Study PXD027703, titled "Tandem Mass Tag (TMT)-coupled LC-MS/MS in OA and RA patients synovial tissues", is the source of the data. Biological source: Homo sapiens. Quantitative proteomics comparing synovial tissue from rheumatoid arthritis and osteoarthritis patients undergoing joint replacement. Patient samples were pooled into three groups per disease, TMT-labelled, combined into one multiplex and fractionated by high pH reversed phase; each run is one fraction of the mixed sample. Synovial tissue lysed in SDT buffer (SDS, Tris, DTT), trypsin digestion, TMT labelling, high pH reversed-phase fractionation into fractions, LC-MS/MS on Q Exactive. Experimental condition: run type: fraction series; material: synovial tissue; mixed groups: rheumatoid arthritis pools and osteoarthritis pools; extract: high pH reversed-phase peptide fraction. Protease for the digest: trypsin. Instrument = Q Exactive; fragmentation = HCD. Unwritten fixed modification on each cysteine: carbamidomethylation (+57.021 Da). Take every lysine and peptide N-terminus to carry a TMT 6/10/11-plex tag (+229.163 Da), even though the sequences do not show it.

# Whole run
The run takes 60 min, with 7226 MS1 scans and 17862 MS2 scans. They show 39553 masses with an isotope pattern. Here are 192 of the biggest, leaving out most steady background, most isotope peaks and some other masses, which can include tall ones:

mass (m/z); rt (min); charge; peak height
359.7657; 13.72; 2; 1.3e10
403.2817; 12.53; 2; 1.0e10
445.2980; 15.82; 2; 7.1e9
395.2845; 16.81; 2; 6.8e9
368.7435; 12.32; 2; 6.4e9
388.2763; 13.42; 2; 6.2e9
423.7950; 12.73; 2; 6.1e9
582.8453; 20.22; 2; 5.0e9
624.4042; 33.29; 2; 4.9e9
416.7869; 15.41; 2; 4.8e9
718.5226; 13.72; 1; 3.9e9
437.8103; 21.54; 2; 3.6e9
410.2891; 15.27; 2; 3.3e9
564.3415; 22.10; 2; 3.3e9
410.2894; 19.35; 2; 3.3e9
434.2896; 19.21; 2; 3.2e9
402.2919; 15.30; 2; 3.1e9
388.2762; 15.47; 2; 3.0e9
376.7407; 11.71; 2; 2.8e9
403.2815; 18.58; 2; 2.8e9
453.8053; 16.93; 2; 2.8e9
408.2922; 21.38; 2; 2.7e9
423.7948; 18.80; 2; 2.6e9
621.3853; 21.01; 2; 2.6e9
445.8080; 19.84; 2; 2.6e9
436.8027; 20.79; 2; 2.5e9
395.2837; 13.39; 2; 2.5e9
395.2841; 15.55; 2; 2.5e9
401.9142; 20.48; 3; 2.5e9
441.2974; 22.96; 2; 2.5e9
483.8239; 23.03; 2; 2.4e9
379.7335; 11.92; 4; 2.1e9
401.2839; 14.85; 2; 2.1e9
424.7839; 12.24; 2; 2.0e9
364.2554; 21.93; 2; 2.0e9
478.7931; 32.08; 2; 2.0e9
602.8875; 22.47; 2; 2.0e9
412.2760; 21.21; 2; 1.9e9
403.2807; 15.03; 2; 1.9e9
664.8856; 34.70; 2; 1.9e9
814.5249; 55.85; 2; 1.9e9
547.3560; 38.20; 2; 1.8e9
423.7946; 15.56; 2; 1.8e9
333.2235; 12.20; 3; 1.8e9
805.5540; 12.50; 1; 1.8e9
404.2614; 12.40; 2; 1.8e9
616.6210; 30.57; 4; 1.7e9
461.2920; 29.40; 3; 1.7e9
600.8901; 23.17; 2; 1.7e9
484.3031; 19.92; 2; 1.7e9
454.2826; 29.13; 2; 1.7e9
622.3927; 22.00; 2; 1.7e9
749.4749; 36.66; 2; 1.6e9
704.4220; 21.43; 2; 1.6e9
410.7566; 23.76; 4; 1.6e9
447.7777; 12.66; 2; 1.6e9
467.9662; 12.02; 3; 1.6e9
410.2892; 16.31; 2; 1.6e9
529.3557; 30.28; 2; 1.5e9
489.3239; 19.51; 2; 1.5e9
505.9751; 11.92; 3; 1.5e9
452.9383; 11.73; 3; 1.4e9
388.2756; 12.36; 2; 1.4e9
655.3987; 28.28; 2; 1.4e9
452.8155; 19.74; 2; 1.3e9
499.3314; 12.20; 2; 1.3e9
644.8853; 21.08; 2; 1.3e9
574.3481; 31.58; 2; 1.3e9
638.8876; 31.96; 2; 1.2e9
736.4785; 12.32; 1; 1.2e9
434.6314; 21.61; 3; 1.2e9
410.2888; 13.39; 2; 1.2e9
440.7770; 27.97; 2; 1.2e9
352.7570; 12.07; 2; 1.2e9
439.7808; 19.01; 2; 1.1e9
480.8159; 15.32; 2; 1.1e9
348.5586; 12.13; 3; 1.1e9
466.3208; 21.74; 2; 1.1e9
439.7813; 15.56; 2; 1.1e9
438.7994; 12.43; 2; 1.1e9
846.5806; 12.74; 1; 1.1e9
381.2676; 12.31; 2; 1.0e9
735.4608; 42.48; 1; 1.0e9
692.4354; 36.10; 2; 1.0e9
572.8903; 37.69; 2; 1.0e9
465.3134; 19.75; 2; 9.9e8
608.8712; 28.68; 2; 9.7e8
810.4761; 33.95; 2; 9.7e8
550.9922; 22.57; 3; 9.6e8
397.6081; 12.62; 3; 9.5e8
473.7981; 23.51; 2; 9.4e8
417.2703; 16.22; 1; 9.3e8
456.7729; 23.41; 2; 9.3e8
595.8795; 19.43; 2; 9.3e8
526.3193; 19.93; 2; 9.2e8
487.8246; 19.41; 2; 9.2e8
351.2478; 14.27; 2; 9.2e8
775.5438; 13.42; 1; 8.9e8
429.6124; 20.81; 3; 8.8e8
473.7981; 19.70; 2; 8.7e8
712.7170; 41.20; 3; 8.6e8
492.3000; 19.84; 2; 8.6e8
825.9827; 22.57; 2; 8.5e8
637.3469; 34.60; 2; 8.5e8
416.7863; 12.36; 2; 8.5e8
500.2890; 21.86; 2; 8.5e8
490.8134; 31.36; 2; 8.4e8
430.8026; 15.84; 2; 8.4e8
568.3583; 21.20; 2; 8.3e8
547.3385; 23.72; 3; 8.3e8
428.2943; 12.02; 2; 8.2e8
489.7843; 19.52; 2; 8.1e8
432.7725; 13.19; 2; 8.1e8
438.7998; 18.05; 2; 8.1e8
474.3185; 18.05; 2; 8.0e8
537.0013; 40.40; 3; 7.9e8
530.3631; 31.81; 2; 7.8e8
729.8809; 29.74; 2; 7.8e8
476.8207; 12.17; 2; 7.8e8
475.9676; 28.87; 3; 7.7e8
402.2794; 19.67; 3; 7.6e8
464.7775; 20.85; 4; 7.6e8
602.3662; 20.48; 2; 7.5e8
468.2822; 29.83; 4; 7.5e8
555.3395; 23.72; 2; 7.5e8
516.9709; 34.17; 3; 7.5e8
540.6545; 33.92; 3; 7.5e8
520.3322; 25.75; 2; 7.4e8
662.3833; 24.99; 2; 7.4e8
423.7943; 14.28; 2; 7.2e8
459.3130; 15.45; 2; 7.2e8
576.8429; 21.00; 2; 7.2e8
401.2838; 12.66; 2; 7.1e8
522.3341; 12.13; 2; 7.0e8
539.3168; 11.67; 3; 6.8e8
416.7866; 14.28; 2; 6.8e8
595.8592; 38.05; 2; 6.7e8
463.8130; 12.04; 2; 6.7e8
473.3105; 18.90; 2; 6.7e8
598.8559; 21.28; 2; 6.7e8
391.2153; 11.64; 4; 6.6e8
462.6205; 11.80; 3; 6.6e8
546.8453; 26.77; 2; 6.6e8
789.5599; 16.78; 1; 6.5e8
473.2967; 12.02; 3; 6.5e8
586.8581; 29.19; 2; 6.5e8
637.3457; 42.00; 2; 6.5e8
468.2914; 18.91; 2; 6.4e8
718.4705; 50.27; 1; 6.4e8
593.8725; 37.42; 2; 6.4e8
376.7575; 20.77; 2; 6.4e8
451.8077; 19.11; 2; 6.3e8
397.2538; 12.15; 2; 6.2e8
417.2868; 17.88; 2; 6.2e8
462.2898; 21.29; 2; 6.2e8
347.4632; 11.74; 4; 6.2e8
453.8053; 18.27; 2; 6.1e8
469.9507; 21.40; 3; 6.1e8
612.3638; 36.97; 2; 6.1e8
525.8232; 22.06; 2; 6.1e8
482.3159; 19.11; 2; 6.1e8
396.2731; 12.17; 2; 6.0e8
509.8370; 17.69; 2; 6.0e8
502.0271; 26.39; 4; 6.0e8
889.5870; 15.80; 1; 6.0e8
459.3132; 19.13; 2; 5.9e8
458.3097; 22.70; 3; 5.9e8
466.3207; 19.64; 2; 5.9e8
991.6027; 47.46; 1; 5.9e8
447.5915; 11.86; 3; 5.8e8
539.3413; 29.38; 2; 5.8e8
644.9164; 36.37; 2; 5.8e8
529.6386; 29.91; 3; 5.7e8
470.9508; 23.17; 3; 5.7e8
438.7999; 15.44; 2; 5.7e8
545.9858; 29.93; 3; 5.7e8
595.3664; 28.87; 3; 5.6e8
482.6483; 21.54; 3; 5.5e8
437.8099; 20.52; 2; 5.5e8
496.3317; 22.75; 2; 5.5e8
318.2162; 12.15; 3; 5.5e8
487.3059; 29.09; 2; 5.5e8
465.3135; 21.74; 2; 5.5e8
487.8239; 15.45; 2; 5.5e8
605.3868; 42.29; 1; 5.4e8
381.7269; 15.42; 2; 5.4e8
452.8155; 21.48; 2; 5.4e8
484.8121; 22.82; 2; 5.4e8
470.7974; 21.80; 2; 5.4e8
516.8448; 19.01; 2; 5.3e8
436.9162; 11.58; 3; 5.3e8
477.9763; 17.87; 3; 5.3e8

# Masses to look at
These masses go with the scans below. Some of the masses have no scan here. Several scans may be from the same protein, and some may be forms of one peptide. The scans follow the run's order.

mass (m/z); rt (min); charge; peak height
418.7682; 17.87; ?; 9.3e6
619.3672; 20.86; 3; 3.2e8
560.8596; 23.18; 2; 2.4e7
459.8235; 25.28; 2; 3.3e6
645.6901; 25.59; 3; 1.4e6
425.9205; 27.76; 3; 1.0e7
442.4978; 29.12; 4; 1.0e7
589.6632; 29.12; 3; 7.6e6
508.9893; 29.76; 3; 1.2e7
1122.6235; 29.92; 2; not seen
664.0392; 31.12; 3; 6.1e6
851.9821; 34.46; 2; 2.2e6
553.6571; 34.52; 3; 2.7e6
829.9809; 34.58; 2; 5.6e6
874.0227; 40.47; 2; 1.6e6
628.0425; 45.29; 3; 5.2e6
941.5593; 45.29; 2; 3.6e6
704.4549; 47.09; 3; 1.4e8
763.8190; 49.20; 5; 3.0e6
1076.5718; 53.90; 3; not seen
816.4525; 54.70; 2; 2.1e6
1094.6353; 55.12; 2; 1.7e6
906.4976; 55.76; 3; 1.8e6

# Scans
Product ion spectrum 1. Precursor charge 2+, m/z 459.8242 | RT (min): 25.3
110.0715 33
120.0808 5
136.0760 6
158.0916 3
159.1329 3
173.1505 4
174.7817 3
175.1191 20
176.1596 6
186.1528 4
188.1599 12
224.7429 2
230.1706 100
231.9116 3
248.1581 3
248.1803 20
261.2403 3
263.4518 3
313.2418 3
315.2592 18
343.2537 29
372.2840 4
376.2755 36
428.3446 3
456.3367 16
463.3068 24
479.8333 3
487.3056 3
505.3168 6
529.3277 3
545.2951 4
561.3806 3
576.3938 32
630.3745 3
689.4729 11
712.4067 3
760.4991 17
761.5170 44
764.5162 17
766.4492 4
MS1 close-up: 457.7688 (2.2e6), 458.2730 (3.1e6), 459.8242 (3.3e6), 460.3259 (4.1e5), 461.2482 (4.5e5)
Fragment assignments: none made
Leading candidate: unassigned

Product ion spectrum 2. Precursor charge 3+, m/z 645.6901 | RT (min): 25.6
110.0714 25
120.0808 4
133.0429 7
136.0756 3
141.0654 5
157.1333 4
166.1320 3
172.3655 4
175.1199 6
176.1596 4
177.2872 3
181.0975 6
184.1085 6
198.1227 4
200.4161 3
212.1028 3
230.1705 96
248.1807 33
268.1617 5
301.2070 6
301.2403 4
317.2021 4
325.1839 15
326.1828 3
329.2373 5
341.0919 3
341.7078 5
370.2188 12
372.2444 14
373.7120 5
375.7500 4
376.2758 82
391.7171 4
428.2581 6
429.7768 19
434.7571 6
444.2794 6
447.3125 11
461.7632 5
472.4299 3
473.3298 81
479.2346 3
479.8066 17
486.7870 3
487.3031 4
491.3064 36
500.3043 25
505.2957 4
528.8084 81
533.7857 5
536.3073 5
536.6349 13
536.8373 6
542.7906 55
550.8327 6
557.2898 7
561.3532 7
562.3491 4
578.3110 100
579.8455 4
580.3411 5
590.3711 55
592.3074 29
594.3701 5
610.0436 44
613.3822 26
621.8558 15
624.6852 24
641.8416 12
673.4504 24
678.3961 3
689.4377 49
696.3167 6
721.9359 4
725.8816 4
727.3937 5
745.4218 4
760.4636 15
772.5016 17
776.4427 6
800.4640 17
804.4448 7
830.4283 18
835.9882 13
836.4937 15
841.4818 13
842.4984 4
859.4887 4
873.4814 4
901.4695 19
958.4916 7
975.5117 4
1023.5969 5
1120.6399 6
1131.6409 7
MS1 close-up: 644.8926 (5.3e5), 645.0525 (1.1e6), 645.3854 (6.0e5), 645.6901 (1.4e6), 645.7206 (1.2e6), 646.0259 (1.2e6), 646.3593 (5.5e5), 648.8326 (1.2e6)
Fragment assignments: none made
Leading candidate: none found

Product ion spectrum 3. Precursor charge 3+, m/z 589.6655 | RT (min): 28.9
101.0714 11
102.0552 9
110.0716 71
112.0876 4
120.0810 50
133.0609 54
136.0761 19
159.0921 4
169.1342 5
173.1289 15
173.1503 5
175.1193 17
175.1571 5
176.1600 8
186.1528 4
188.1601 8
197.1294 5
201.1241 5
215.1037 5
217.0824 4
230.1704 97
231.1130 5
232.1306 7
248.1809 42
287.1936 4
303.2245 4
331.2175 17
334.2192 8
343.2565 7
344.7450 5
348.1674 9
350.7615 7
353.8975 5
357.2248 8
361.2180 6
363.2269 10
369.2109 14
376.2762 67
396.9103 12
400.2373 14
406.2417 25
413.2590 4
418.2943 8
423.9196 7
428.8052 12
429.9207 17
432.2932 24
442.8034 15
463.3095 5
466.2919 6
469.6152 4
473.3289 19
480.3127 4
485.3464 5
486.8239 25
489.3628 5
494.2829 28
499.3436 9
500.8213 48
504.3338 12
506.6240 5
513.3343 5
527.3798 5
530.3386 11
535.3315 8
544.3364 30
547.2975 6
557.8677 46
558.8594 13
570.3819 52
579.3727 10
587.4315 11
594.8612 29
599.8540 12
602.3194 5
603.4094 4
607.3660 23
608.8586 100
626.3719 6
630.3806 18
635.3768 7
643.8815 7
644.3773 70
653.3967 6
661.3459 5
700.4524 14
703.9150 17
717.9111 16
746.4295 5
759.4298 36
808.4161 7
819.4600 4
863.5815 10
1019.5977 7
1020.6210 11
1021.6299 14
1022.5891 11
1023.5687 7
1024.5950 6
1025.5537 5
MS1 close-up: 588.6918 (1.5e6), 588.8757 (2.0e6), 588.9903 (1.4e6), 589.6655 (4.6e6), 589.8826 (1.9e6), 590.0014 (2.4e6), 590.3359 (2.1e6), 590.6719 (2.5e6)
Fragment assignments: 133.0609 y1; 232.1306 y2; 587.4315 b1; 350.7615 b2^2+; 863.5815 b3; 432.2932 b3^2+; 500.8213 b4^2+; 544.3364 b5^2+; 608.8586 b6^2+; 644.3773 b7^2+; 717.9111 b8^2+; 215.1037 y2-17; 535.3315 b5-18^2+; 599.8540 b6-18^2+; 635.3768 b7-18^2+; 759.4298 b9-18^2+; 102.0552 immonium E; 110.0716 immonium H; 120.0810 immonium F; 136.0761 immonium Y; 230.1704 whole tag
Leading candidate: KLYHSEAFTVN [0.99]
From: Alpha-1-antitrypsin (SERPINA1, P01009)

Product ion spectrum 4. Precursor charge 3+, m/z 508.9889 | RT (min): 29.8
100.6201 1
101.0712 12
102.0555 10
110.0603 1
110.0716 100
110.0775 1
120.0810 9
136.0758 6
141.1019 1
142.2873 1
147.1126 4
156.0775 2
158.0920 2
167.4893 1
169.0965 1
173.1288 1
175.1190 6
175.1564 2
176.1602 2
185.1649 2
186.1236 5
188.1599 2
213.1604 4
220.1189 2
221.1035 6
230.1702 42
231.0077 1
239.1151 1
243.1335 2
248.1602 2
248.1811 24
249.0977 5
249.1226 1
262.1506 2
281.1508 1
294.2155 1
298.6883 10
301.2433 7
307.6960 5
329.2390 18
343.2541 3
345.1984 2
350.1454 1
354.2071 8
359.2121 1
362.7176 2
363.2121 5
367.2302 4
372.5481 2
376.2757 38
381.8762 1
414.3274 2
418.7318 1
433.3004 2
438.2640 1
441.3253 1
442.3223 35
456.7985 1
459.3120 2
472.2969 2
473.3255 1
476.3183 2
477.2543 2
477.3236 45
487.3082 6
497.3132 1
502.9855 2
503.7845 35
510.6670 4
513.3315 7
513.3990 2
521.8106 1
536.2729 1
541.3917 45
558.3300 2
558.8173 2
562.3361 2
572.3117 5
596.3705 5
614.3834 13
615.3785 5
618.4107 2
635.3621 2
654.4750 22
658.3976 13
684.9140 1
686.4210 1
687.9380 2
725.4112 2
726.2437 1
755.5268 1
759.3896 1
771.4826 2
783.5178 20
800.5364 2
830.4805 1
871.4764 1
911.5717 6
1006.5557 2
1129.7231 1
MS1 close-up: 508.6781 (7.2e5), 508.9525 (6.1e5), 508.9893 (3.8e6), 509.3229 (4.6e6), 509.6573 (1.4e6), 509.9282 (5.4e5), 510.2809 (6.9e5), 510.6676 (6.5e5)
Fragment assignments: 376.2757 y1; 477.3236 y2; 614.3834 y3; 307.6960 y3^2+; 871.4764 y5; 329.2390 b1; 442.3223 b2; 541.3917 b3; 654.4750 b4; 783.5178 b5; 911.5717 b6; 459.3120 y2-18; 596.3705 y3-18; 298.6883 y3-18^2+; 725.4112 y4-17; 362.7176 y4-18^2+; 363.2121 y4-17^2+; 301.2433 a1; 414.3274 a2; 513.3990 a3; 755.5268 a5; 502.9855 precursor-18^3+; 185.1649 internal-LV-28; 213.1604 internal-LV; 221.1035 internal-HT-18; 239.1151 internal-HT; 243.1335 internal-LE; 101.0712 immonium Q; 102.0555 immonium E; 110.0716 immonium H; 230.1702 whole tag
Leading candidate: VLVLEQHTK [0.99]
From: All-trans-retinol 13,14-reductase (RETSAT, Q6NUM9)

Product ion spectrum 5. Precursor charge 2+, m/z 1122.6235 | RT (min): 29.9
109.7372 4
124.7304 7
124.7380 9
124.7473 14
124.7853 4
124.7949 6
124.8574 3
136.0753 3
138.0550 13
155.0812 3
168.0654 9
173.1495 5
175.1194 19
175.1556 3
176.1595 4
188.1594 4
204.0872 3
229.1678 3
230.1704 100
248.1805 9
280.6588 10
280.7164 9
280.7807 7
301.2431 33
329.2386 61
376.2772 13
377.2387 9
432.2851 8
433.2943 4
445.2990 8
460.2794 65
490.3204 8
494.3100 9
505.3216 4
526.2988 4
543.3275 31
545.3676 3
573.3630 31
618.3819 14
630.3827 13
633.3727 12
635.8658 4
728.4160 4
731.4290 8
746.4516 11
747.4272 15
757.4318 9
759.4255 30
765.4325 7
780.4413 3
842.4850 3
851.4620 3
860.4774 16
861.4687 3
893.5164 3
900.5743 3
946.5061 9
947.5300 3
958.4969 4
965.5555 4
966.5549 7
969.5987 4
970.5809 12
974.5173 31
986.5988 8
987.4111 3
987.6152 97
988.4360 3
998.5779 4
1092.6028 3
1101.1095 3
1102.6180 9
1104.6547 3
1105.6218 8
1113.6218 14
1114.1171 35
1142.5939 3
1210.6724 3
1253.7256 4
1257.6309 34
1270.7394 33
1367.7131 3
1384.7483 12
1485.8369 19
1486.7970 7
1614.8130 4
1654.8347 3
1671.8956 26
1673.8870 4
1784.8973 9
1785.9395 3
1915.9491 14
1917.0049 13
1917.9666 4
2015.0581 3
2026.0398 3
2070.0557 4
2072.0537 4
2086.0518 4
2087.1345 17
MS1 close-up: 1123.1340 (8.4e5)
Fragment assignments: 175.1194 y1; 543.3275 y5; 900.5743 y6; 987.6152 y7; 1270.7394 y10; 635.8658 y10^2+; 1384.7483 y11; 1485.8369 y12; 1671.8956 y14; 958.4969 y16^2+; 329.2386 b1; 460.2794 b2; 573.3630 b3; 630.3827 b4; 759.4255 b5; 860.4774 b6; 974.5173 b7; 1142.5939 b9; 1257.6309 b10; 851.4620 b12^2+; 526.2988 y5-17; 969.5987 y7-18; 970.5809 y7-17; 1253.7256 y10-17; 1654.8347 y14-17; 301.2431 a1; 432.2851 a2; 545.3676 a3; 731.4290 a5; 1113.6218 precursor-18^2+; 1114.1171 precursor-17^2+; 155.0812 internal-PG; 445.2990 internal-SK; 728.4160 internal-PADSK; 230.1704 whole tag
Leading candidate: VMLGETNPADSKPGTIR [0.99]
From: Nucleoside diphosphate kinase B (NME2, P22392) (or a close relative)

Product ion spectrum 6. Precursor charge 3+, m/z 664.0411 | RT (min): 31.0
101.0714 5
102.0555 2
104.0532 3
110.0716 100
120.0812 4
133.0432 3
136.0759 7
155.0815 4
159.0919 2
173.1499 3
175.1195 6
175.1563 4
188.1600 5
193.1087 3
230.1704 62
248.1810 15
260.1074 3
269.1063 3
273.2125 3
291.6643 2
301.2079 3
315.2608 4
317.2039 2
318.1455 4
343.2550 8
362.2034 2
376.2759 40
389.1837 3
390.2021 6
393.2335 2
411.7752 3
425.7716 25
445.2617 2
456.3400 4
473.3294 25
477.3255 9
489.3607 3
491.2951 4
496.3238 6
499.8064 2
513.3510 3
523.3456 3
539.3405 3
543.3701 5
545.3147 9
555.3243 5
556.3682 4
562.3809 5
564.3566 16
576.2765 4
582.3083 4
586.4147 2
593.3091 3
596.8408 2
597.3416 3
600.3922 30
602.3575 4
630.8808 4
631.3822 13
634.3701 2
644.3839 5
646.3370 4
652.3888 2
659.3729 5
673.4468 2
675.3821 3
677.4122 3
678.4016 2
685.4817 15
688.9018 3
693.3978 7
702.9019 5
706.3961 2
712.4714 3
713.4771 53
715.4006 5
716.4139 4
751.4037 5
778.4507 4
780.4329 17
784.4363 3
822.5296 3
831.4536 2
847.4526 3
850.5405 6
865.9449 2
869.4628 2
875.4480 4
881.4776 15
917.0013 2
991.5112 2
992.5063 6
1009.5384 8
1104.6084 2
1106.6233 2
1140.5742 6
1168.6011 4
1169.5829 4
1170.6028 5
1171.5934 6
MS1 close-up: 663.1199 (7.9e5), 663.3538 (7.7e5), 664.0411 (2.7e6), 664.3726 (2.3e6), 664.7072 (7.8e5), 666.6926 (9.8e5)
Fragment assignments: 376.2759 y1; 477.3255 y2; 564.3566 y3; 693.3978 y4; 780.4329 y5; 881.4776 y6; 1009.5384 y7; 1140.5742 y8; 343.2550 b1; 456.3400 b2; 543.3701 b3; 600.3922 b4; 713.4771 b5; 850.5405 b6; 425.7716 b6^2+; 491.2951 b7^2+; 555.3243 b8^2+; 675.3821 y4-18; 992.5063 y7-17; 596.8408 b9-18^2+; 315.2608 a1; 685.4817 a5; 260.1074 internal-MQ; 269.1063 internal-HM; 101.0714 immonium Q; 102.0555 immonium E; 104.0532 immonium M; 110.0716 immonium H; 230.1704 whole tag; 597.3416 b9-18^2+ isotope
Leading candidate: IISGIHMQTSESTK [0.99]
From: Platelet endothelial cell adhesion molecule (PECAM1, P16284)
Likely co-fragmented peptide: SIDVACHPGYALPK, 3+, precursor 662.70. Ions: 473.3294 y2; 545.3147 b3; 586.4147 y3; 644.3839 b4; 875.4480 b6

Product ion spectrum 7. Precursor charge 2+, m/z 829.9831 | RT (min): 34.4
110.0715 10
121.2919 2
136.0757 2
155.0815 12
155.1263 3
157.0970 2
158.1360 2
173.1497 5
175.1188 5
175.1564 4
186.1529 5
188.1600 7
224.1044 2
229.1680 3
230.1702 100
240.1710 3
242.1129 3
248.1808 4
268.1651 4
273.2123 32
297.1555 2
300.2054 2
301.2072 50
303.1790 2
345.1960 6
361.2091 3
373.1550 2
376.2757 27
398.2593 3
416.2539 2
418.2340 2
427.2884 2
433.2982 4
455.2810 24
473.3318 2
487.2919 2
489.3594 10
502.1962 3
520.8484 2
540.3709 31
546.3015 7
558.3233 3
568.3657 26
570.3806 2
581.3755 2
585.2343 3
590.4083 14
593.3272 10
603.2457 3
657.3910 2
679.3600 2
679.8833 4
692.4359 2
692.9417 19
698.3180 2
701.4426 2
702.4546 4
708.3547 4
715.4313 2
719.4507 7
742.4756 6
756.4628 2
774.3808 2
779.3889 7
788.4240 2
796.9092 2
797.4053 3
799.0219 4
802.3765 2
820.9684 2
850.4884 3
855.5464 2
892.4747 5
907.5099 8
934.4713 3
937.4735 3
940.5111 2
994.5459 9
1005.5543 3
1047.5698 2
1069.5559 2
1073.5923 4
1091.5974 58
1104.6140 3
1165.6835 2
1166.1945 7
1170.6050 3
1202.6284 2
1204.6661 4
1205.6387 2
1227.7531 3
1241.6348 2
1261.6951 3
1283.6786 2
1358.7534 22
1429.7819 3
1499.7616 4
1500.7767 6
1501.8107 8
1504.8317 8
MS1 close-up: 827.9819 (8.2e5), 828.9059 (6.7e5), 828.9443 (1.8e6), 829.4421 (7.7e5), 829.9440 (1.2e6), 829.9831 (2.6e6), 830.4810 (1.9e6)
Fragment assignments: 376.2757 y1; 489.3594 y2; 590.4083 y3; 719.4507 y4; 850.4884 y5; 907.5099 y6; 994.5459 y7; 1091.5974 y8; 546.3015 y8^2+; 1261.6951 y10; 1358.7534 y11; 679.8833 y11^2+; 301.2072 b1; 398.2593 b2; 455.2810 b3; 568.3657 b4; 940.5111 b8; 1069.5559 b9; 1170.6050 b10; 1283.6786 b11; 701.4426 y4-18; 1073.5923 y8-18; 273.2123 a1; 427.2884 a3; 540.3709 a4; 820.9684 precursor-18^2+; 155.0815 internal-PG; 224.1044 internal-PSG-18; 242.1129 internal-PSG; 268.1651 internal-PGI; 373.1550 internal-PSGM; 502.1962 internal-PSGME; 603.2457 internal-PSGMET; 230.1702 whole tag
Leading candidate: APGIPSGMETLK [0.99]
From: Sulfotransferase 1A1 (SULT1A1, P50225)

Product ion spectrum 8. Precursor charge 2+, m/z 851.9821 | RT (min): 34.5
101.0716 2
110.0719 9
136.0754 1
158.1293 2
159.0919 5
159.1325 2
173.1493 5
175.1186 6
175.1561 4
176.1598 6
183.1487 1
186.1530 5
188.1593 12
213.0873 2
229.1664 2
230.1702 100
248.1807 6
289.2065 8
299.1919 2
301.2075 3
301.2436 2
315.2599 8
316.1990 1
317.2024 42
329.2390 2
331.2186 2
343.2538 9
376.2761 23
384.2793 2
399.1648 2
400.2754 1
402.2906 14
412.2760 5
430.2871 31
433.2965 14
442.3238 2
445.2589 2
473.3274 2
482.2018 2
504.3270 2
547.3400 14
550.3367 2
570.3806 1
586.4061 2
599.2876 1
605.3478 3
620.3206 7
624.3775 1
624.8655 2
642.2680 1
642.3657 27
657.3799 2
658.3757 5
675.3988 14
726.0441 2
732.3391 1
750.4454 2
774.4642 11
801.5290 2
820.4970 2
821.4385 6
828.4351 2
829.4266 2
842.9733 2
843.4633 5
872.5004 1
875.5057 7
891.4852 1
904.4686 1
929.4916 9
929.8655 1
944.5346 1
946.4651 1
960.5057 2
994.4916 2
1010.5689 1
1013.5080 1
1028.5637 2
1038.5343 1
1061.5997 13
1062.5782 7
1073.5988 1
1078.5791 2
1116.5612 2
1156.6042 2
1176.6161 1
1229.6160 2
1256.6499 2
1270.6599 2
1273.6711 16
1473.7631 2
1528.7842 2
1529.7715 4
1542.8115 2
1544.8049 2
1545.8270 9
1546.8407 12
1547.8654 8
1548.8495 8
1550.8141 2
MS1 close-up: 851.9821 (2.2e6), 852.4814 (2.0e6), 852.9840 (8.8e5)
Fragment assignments: 376.2761 y1; 433.2965 y2; 547.3400 y3; 675.3988 y4; 774.4642 y5; 875.5057 y6; 1061.5997 y7; 1176.6161 y8; 1273.6711 y9; 317.2024 b1; 430.2871 b2; 642.3657 b4; 828.4351 b5; 929.4916 b6; 1028.5637 b7; 1156.6042 b8; 1270.6599 b9; 658.3757 y4-17; 1256.6499 y9-17; 412.2760 b2-18; 289.2065 a1; 402.2906 a2; 842.9733 precursor-18^2+; 843.4633 precursor-17^2+; 213.0873 internal-PD; 399.1648 internal-PDW; 101.0716 immonium Q; 159.0919 immonium W; 230.1702 whole tag
Leading candidate: SLPDWTVQNGK [0.99]
From: Platelet endothelial cell adhesion molecule (PECAM1, P16284)

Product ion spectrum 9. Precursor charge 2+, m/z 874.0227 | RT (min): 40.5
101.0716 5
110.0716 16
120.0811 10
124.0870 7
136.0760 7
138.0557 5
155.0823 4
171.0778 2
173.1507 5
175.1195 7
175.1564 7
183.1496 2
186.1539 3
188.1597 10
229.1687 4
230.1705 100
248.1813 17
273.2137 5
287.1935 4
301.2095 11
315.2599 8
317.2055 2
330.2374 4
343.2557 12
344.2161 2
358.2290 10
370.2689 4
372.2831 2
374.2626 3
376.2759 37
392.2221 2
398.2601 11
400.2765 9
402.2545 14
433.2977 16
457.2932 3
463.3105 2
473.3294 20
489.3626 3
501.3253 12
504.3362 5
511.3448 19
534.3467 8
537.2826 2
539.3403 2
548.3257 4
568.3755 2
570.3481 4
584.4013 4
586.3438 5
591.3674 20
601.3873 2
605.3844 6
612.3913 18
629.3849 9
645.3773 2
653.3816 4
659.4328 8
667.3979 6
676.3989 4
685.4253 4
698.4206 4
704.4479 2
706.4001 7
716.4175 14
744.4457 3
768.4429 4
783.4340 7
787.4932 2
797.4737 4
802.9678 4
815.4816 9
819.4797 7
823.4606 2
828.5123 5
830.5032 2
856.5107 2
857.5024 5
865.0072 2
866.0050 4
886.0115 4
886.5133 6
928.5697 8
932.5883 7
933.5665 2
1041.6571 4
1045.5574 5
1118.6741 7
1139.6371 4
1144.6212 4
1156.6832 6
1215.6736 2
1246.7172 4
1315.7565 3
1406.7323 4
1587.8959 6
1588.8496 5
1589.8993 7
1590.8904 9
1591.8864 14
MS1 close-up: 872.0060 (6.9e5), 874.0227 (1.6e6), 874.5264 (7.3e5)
Fragment assignments: 376.2759 y1; 433.2977 y2; 504.3362 y3; 591.3674 y4; 706.4001 y5; 819.4797 y6; 1118.6741 y9; 1246.7172 y10; 301.2095 b1; 402.2545 b2; 501.3253 b3; 629.3849 b4; 716.4175 b5; 815.4816 b6; 928.5697 b7; 1041.6571 b8; 1156.6832 b9; 797.4737 b6-18; 1139.6371 b9-17; 273.2137 a1; 374.2626 a2; 473.3294 a3; 601.3873 a4; 787.4932 a6; 865.0072 precursor-18^2+; 101.0716 immonium Q; 230.1705 whole tag
Leading candidate: ATVQSVLLDSAGK [0.99]
From: All-trans-retinol 13,14-reductase (RETSAT, Q6NUM9)

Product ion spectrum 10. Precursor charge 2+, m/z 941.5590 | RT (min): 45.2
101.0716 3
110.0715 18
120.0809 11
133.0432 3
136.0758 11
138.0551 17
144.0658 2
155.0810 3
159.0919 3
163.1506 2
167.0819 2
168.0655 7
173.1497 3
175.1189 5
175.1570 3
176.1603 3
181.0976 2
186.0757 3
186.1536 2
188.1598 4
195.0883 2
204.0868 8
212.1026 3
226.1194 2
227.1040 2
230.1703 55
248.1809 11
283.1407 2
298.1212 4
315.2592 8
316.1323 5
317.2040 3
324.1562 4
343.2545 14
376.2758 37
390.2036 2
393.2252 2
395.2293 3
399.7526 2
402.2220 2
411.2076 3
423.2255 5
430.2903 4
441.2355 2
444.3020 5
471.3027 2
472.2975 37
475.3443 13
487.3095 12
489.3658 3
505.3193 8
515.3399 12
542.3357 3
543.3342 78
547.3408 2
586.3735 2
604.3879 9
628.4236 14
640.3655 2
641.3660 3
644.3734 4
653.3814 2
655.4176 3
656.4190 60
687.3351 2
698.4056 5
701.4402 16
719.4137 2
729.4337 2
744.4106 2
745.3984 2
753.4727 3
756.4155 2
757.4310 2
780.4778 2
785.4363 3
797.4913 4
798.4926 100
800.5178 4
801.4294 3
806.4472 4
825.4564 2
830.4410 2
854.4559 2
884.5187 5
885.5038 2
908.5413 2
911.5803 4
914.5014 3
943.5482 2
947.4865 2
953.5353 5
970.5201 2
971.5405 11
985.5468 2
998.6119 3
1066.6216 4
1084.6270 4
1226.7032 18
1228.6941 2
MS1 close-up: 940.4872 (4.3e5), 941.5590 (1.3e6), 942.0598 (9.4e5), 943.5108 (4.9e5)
Fragment assignments: 376.2758 y1; 475.3443 y2; 604.3879 y3; 701.4402 y4; 798.4926 y5; 911.5803 y6; 998.6119 y7; 1226.7032 y9; 343.2545 b1; 472.2975 b2; 543.3342 b3; 656.4190 b4; 753.4727 b5; 884.5187 b6; 971.5405 b7; 1084.6270 b8; 586.3735 y3-18; 780.4778 y5-18; 953.5353 b7-18; 1066.6216 b8-18; 315.2592 a1; 444.3020 a2; 515.3399 a3; 628.4236 a4; 943.5482 a7; 227.1040 internal-PE; 298.1212 internal-PMS-18; 316.1323 internal-PMS; 324.1562 internal-PPE; 395.2293 internal-SIPP; 423.2255 internal-PPEV; 230.1703 whole tag
Leading candidate: LEAIPMSIPPEVK [0.99]
From: Alpha-1-antitrypsin (SERPINA1, P01009)

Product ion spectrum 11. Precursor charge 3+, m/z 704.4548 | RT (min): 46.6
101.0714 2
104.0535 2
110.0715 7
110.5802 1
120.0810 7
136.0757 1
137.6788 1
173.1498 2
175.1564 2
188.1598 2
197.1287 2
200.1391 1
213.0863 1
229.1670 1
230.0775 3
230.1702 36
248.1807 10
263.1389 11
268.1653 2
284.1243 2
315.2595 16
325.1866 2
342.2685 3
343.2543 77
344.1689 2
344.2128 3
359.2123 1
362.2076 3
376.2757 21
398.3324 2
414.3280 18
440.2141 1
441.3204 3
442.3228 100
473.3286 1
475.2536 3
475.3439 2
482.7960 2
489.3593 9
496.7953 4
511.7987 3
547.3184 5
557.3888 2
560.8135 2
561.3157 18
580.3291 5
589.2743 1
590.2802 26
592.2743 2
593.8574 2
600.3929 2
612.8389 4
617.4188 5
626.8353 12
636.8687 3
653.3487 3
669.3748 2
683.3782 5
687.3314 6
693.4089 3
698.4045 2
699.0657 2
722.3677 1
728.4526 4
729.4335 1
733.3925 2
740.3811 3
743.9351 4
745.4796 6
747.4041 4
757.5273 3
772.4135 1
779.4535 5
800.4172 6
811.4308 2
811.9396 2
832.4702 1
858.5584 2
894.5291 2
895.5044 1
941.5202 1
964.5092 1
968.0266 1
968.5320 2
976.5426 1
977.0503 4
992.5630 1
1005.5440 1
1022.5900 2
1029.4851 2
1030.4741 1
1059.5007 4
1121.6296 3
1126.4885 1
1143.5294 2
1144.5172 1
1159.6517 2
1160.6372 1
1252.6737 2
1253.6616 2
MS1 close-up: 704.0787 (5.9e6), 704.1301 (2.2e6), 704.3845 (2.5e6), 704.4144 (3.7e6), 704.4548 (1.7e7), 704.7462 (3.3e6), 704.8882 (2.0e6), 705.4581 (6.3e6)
Fragment assignments: none made
Leading candidate: not identified

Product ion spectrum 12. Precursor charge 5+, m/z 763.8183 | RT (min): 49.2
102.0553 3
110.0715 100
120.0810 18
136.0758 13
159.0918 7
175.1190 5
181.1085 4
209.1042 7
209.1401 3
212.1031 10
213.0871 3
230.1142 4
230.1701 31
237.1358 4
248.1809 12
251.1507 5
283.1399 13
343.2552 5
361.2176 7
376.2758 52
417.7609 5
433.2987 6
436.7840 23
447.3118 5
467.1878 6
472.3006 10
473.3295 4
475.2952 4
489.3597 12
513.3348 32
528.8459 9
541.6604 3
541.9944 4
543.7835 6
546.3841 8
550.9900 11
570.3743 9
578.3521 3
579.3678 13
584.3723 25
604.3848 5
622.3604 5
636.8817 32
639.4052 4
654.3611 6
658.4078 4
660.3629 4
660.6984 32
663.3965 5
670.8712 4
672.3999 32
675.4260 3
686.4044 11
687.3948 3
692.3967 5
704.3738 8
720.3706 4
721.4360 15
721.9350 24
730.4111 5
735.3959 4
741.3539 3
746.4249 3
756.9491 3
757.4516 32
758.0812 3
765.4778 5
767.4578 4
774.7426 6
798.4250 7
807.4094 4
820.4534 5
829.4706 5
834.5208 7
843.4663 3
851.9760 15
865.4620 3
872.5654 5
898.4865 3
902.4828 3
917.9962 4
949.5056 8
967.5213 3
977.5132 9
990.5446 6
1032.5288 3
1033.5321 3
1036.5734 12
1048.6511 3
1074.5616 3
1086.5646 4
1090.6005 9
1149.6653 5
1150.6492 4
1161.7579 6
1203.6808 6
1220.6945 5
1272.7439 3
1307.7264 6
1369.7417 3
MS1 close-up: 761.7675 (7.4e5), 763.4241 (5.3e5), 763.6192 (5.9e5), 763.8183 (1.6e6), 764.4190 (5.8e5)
Fragment assignments: none made
Leading candidate: no peptide assigned

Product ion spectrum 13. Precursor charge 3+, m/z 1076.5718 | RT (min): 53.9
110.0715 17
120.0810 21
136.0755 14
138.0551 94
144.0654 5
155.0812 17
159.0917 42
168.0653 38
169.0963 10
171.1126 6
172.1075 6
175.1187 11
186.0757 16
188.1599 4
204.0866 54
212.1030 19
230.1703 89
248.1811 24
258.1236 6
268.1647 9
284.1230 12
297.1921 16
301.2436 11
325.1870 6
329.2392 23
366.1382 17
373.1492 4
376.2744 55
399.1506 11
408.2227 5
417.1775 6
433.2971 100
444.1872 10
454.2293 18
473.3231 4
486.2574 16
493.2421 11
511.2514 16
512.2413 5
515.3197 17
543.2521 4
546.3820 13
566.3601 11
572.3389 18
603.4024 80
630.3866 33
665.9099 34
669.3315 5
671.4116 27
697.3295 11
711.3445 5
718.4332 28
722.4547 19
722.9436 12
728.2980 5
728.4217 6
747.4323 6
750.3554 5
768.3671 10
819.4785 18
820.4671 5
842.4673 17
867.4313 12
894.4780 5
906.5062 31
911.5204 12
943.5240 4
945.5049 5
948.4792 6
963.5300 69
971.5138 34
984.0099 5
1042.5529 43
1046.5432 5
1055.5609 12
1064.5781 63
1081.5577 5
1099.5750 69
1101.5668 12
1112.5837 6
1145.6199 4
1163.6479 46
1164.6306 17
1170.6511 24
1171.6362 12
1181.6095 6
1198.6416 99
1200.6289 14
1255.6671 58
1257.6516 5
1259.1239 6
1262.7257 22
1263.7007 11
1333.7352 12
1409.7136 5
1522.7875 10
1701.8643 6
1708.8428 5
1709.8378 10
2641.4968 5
Fragment assignments: 376.2744 y1; 433.2971 y2; 546.3820 y3; 603.4024 y4; 718.4332 y5; 819.4785 y6; 906.5062 y7; 963.5300 y8; 1064.5781 y9; 1163.6479 y10; 1262.7257 y11; 329.2392 b1; 515.3197 b2; 572.3389 b3; 671.4116 b4; 728.4217 b5; 842.4673 b6; 971.5138 b7; 1042.5529 b8; 1099.5750 b9; 1198.6416 b10; 1255.6671 b11; 1081.5577 b9-18; 1181.6095 b10-17; 301.2436 a1; 943.5240 a7; 1170.6511 a10; 155.0812 internal-GP; 171.1126 internal-GL; 212.1030 internal-GPG; 258.1236 internal-WA; 268.1647 internal-PGL; 325.1870 internal-GPGL; 373.1492 internal-GEW; 444.1872 internal-GEWA; 454.2293 internal-PGLGE; 159.0917 immonium W; 230.1703 whole tag
Leading candidate: VWGVGNEAGVGPGLGEWAVVTGSTDGIGK [0.99]
From: Very-long-chain 3-oxoacyl-CoA reductase (HSD17B12, Q53GQ0)

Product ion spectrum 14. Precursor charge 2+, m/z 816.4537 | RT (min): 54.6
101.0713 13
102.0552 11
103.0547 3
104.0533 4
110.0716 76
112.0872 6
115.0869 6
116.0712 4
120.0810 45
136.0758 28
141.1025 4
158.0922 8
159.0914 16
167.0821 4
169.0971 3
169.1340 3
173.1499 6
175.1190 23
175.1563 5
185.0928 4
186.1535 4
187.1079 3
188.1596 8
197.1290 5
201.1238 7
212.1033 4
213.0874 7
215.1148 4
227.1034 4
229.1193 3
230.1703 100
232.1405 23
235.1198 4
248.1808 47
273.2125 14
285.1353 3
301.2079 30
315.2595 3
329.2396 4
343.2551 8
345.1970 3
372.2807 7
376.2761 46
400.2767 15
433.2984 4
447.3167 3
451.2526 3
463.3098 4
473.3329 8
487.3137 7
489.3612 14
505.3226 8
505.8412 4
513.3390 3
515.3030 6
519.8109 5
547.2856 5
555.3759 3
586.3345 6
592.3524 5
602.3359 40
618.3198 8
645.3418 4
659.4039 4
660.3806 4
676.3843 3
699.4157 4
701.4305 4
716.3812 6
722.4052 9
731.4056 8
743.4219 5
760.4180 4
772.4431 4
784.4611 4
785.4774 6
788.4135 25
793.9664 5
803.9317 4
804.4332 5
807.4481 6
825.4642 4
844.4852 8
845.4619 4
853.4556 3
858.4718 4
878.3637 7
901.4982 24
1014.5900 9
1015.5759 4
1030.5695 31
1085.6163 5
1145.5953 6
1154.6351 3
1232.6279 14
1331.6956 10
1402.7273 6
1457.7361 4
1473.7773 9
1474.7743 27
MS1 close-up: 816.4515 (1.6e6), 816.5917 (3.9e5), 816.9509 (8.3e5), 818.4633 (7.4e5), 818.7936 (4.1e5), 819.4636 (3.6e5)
Fragment assignments: 175.1190 y1; 232.1405 y2; 547.2856 y5; 618.3198 y6; 731.4056 y7; 844.4852 y8; 1030.5695 y9; 1145.5953 y10; 1232.6279 y11; 1331.6956 y12; 301.2079 b1; 400.2767 b2; 602.3359 b4; 788.4135 b5; 901.4982 b6; 1014.5900 b7; 1085.6163 b8; 158.0922 y1-17; 215.1148 y2-17; 1154.6351 b9-18; 273.2125 a1; 372.2807 a2; 760.4180 a5; 807.4481 precursor-18^2+; 102.0552 immonium E; 112.0872 immonium R-17; 159.0914 immonium W; 230.1703 whole tag
Leading candidate: AVSDWLIASVEGR [0.99]
From: BOS complex subunit NCLN (NCLN, Q969V3)

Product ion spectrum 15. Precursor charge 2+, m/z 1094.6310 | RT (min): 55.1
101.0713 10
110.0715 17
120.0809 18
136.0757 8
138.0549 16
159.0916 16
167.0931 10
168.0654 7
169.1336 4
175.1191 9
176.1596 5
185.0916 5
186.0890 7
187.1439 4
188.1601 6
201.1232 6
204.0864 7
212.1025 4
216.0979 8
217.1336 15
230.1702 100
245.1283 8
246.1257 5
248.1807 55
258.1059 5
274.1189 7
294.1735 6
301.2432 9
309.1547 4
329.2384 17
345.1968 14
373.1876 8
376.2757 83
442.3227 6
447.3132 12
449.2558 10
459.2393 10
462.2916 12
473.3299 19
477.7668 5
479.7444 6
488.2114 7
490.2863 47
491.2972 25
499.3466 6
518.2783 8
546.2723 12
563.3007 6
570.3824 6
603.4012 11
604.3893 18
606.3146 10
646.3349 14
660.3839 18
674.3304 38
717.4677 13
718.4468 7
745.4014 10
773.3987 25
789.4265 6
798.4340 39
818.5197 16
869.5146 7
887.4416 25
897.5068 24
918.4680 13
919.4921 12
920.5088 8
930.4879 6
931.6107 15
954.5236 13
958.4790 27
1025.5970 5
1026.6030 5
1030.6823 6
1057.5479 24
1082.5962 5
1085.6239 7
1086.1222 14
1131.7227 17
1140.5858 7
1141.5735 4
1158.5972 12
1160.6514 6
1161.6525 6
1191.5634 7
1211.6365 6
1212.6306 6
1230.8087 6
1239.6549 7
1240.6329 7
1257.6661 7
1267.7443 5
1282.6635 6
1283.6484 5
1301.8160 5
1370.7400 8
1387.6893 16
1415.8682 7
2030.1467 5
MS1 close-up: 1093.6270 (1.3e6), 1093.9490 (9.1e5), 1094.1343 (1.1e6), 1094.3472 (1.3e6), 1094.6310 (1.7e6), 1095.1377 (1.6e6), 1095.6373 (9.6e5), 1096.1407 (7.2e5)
Fragment assignments: 376.2757 y1; 491.2972 y2; 604.3893 y3; 717.4677 y4; 818.5197 y5; 931.6107 y6; 1030.6823 y7; 1131.7227 y8; 1301.8160 y10; 1415.8682 y11; 345.1968 b1; 459.2393 b2; 546.2723 b3; 674.3304 b4; 773.3987 b5; 887.4416 b6; 958.4790 b7; 1057.5479 b8; 1158.5972 b9; 1257.6661 b10; 1370.7400 b11; 1140.5858 b9-18; 1141.5735 b9-17; 1239.6549 b10-18; 1240.6329 b10-17; 518.2783 a3; 646.3349 a4; 745.4014 a5; 930.4879 a7; 1085.6239 precursor-18^2+; 1086.1222 precursor-17^2+; 101.0713 immonium Q; 230.1702 whole tag
Leading candidate: DNSQVNAVTVLTLLDK [0.99]
From: Caveolae-associated protein 2 (CAVIN2, O95810)

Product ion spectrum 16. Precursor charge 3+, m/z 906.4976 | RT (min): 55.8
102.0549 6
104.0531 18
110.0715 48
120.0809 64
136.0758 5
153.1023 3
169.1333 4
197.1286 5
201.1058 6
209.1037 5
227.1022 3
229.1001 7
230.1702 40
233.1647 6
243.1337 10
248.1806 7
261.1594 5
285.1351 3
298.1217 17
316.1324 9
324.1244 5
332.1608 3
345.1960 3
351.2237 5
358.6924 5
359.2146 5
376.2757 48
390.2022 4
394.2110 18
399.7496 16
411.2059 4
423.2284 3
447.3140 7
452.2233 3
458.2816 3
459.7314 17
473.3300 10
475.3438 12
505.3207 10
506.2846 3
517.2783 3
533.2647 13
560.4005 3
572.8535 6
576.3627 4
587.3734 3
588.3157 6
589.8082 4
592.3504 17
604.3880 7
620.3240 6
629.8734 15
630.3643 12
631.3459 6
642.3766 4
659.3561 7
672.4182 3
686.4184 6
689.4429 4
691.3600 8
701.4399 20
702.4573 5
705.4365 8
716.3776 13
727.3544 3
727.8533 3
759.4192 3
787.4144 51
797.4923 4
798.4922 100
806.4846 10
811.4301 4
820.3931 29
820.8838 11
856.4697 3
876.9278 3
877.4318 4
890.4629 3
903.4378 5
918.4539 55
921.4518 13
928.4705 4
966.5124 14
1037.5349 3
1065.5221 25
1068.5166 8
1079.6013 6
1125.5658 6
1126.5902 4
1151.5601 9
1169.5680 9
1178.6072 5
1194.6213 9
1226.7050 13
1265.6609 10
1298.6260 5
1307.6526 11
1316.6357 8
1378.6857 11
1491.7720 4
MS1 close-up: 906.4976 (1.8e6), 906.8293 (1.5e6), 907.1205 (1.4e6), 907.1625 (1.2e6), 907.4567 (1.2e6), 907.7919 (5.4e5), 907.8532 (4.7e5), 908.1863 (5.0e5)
Compared with scan 10, this peptide measures about 835.37 Da heavier. The peaks in common include that scan's y1, y2, y3, y4, y5 and y9. Shifted by that mass: scan 10's b1 to 1178.6072 (b10 here), b2 to 1307.6526 (b11 here), b3 to 1378.6857 (b12 here), b4 to 1491.7720 (b13 here).
Fragment assignments: 376.2757 y1; 475.3438 y2; 604.3880 y3; 701.4399 y4; 351.2237 y4^2+; 798.4922 y5; 399.7496 y5^2+; 1226.7050 y9; 517.2783 b3; 588.3157 b4; 659.3561 b5; 716.3776 b6; 787.4144 b7; 918.4539 b8; 1065.5221 b9; 1178.6072 b10; 1307.6526 b11; 1378.6857 b12; 1491.7720 b13; 759.4192 a7; 890.4629 a8; 1037.5349 a9; 201.1058 internal-PM-28; 227.1022 internal-PE; 229.1001 internal-PM; 233.1647 internal-FL-28; 243.1337 internal-LE; 261.1594 internal-FL; 298.1217 internal-PMS-18; 316.1324 internal-PMS; 390.2022 internal-FLE; 102.0549 immonium E; 104.0531 immonium M; 120.0809 immonium F; 230.1702 whole tag
Leading candidate: GTEAAGAMFLEAIPMSIPPEVK [0.99]
From: Alpha-1-antitrypsin (SERPINA1, P01009)

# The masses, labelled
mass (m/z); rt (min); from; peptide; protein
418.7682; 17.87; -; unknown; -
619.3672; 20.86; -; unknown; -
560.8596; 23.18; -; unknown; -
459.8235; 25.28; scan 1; unknown; -
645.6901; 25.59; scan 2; unknown; -
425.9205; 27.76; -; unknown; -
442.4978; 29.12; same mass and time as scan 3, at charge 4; KLYHSEAFTVN; SERPINA1
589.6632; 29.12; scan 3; KLYHSEAFTVN; SERPINA1
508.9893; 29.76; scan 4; VLVLEQHTK; RETSAT
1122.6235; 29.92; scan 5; VMLGETNPADSKPGTIR; NME2 (or a close relative)
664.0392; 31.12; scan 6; IISGIHMQTSESTK; PECAM1
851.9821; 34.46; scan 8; SLPDWTVQNGK; PECAM1
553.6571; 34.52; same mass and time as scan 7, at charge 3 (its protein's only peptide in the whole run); APGIPSGMETLK; SULT1A1 (rests on one peptide)
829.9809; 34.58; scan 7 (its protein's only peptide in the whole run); APGIPSGMETLK; SULT1A1 (rests on one peptide)
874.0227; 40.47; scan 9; ATVQSVLLDSAGK; RETSAT
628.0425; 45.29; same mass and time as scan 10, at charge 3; LEAIPMSIPPEVK; SERPINA1
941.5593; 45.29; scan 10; LEAIPMSIPPEVK; SERPINA1
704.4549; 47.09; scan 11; unknown; -
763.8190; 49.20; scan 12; unknown; -
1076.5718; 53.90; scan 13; VWGVGNEAGVGPGLGEWAVVTGSTDGIGK; HSD17B12
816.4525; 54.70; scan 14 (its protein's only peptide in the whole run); AVSDWLIASVEGR; NCLN (rests on one peptide)
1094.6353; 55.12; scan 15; DNSQVNAVTVLTLLDK; CAVIN2
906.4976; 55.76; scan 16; GTEAAGAMFLEAIPMSIPPEVK; SERPINA1

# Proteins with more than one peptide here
- Scans 3, 10 and 16: 3 peptides of Alpha-1-antitrypsin (SERPINA1, P01009). These scans cover residues 160-170 and 368-389 of its 418 residues.
- Scans 4 and 9: 2 peptides of All-trans-retinol 13,14-reductase (RETSAT, Q6NUM9). These scans cover residues 93-101 and 318-330 of its 610 residues.
- Scans 6 and 8: 2 peptides of Platelet endothelial cell adhesion molecule (PECAM1, P16284). These scans cover residues 41-51 and 210-223 of its 738 residues.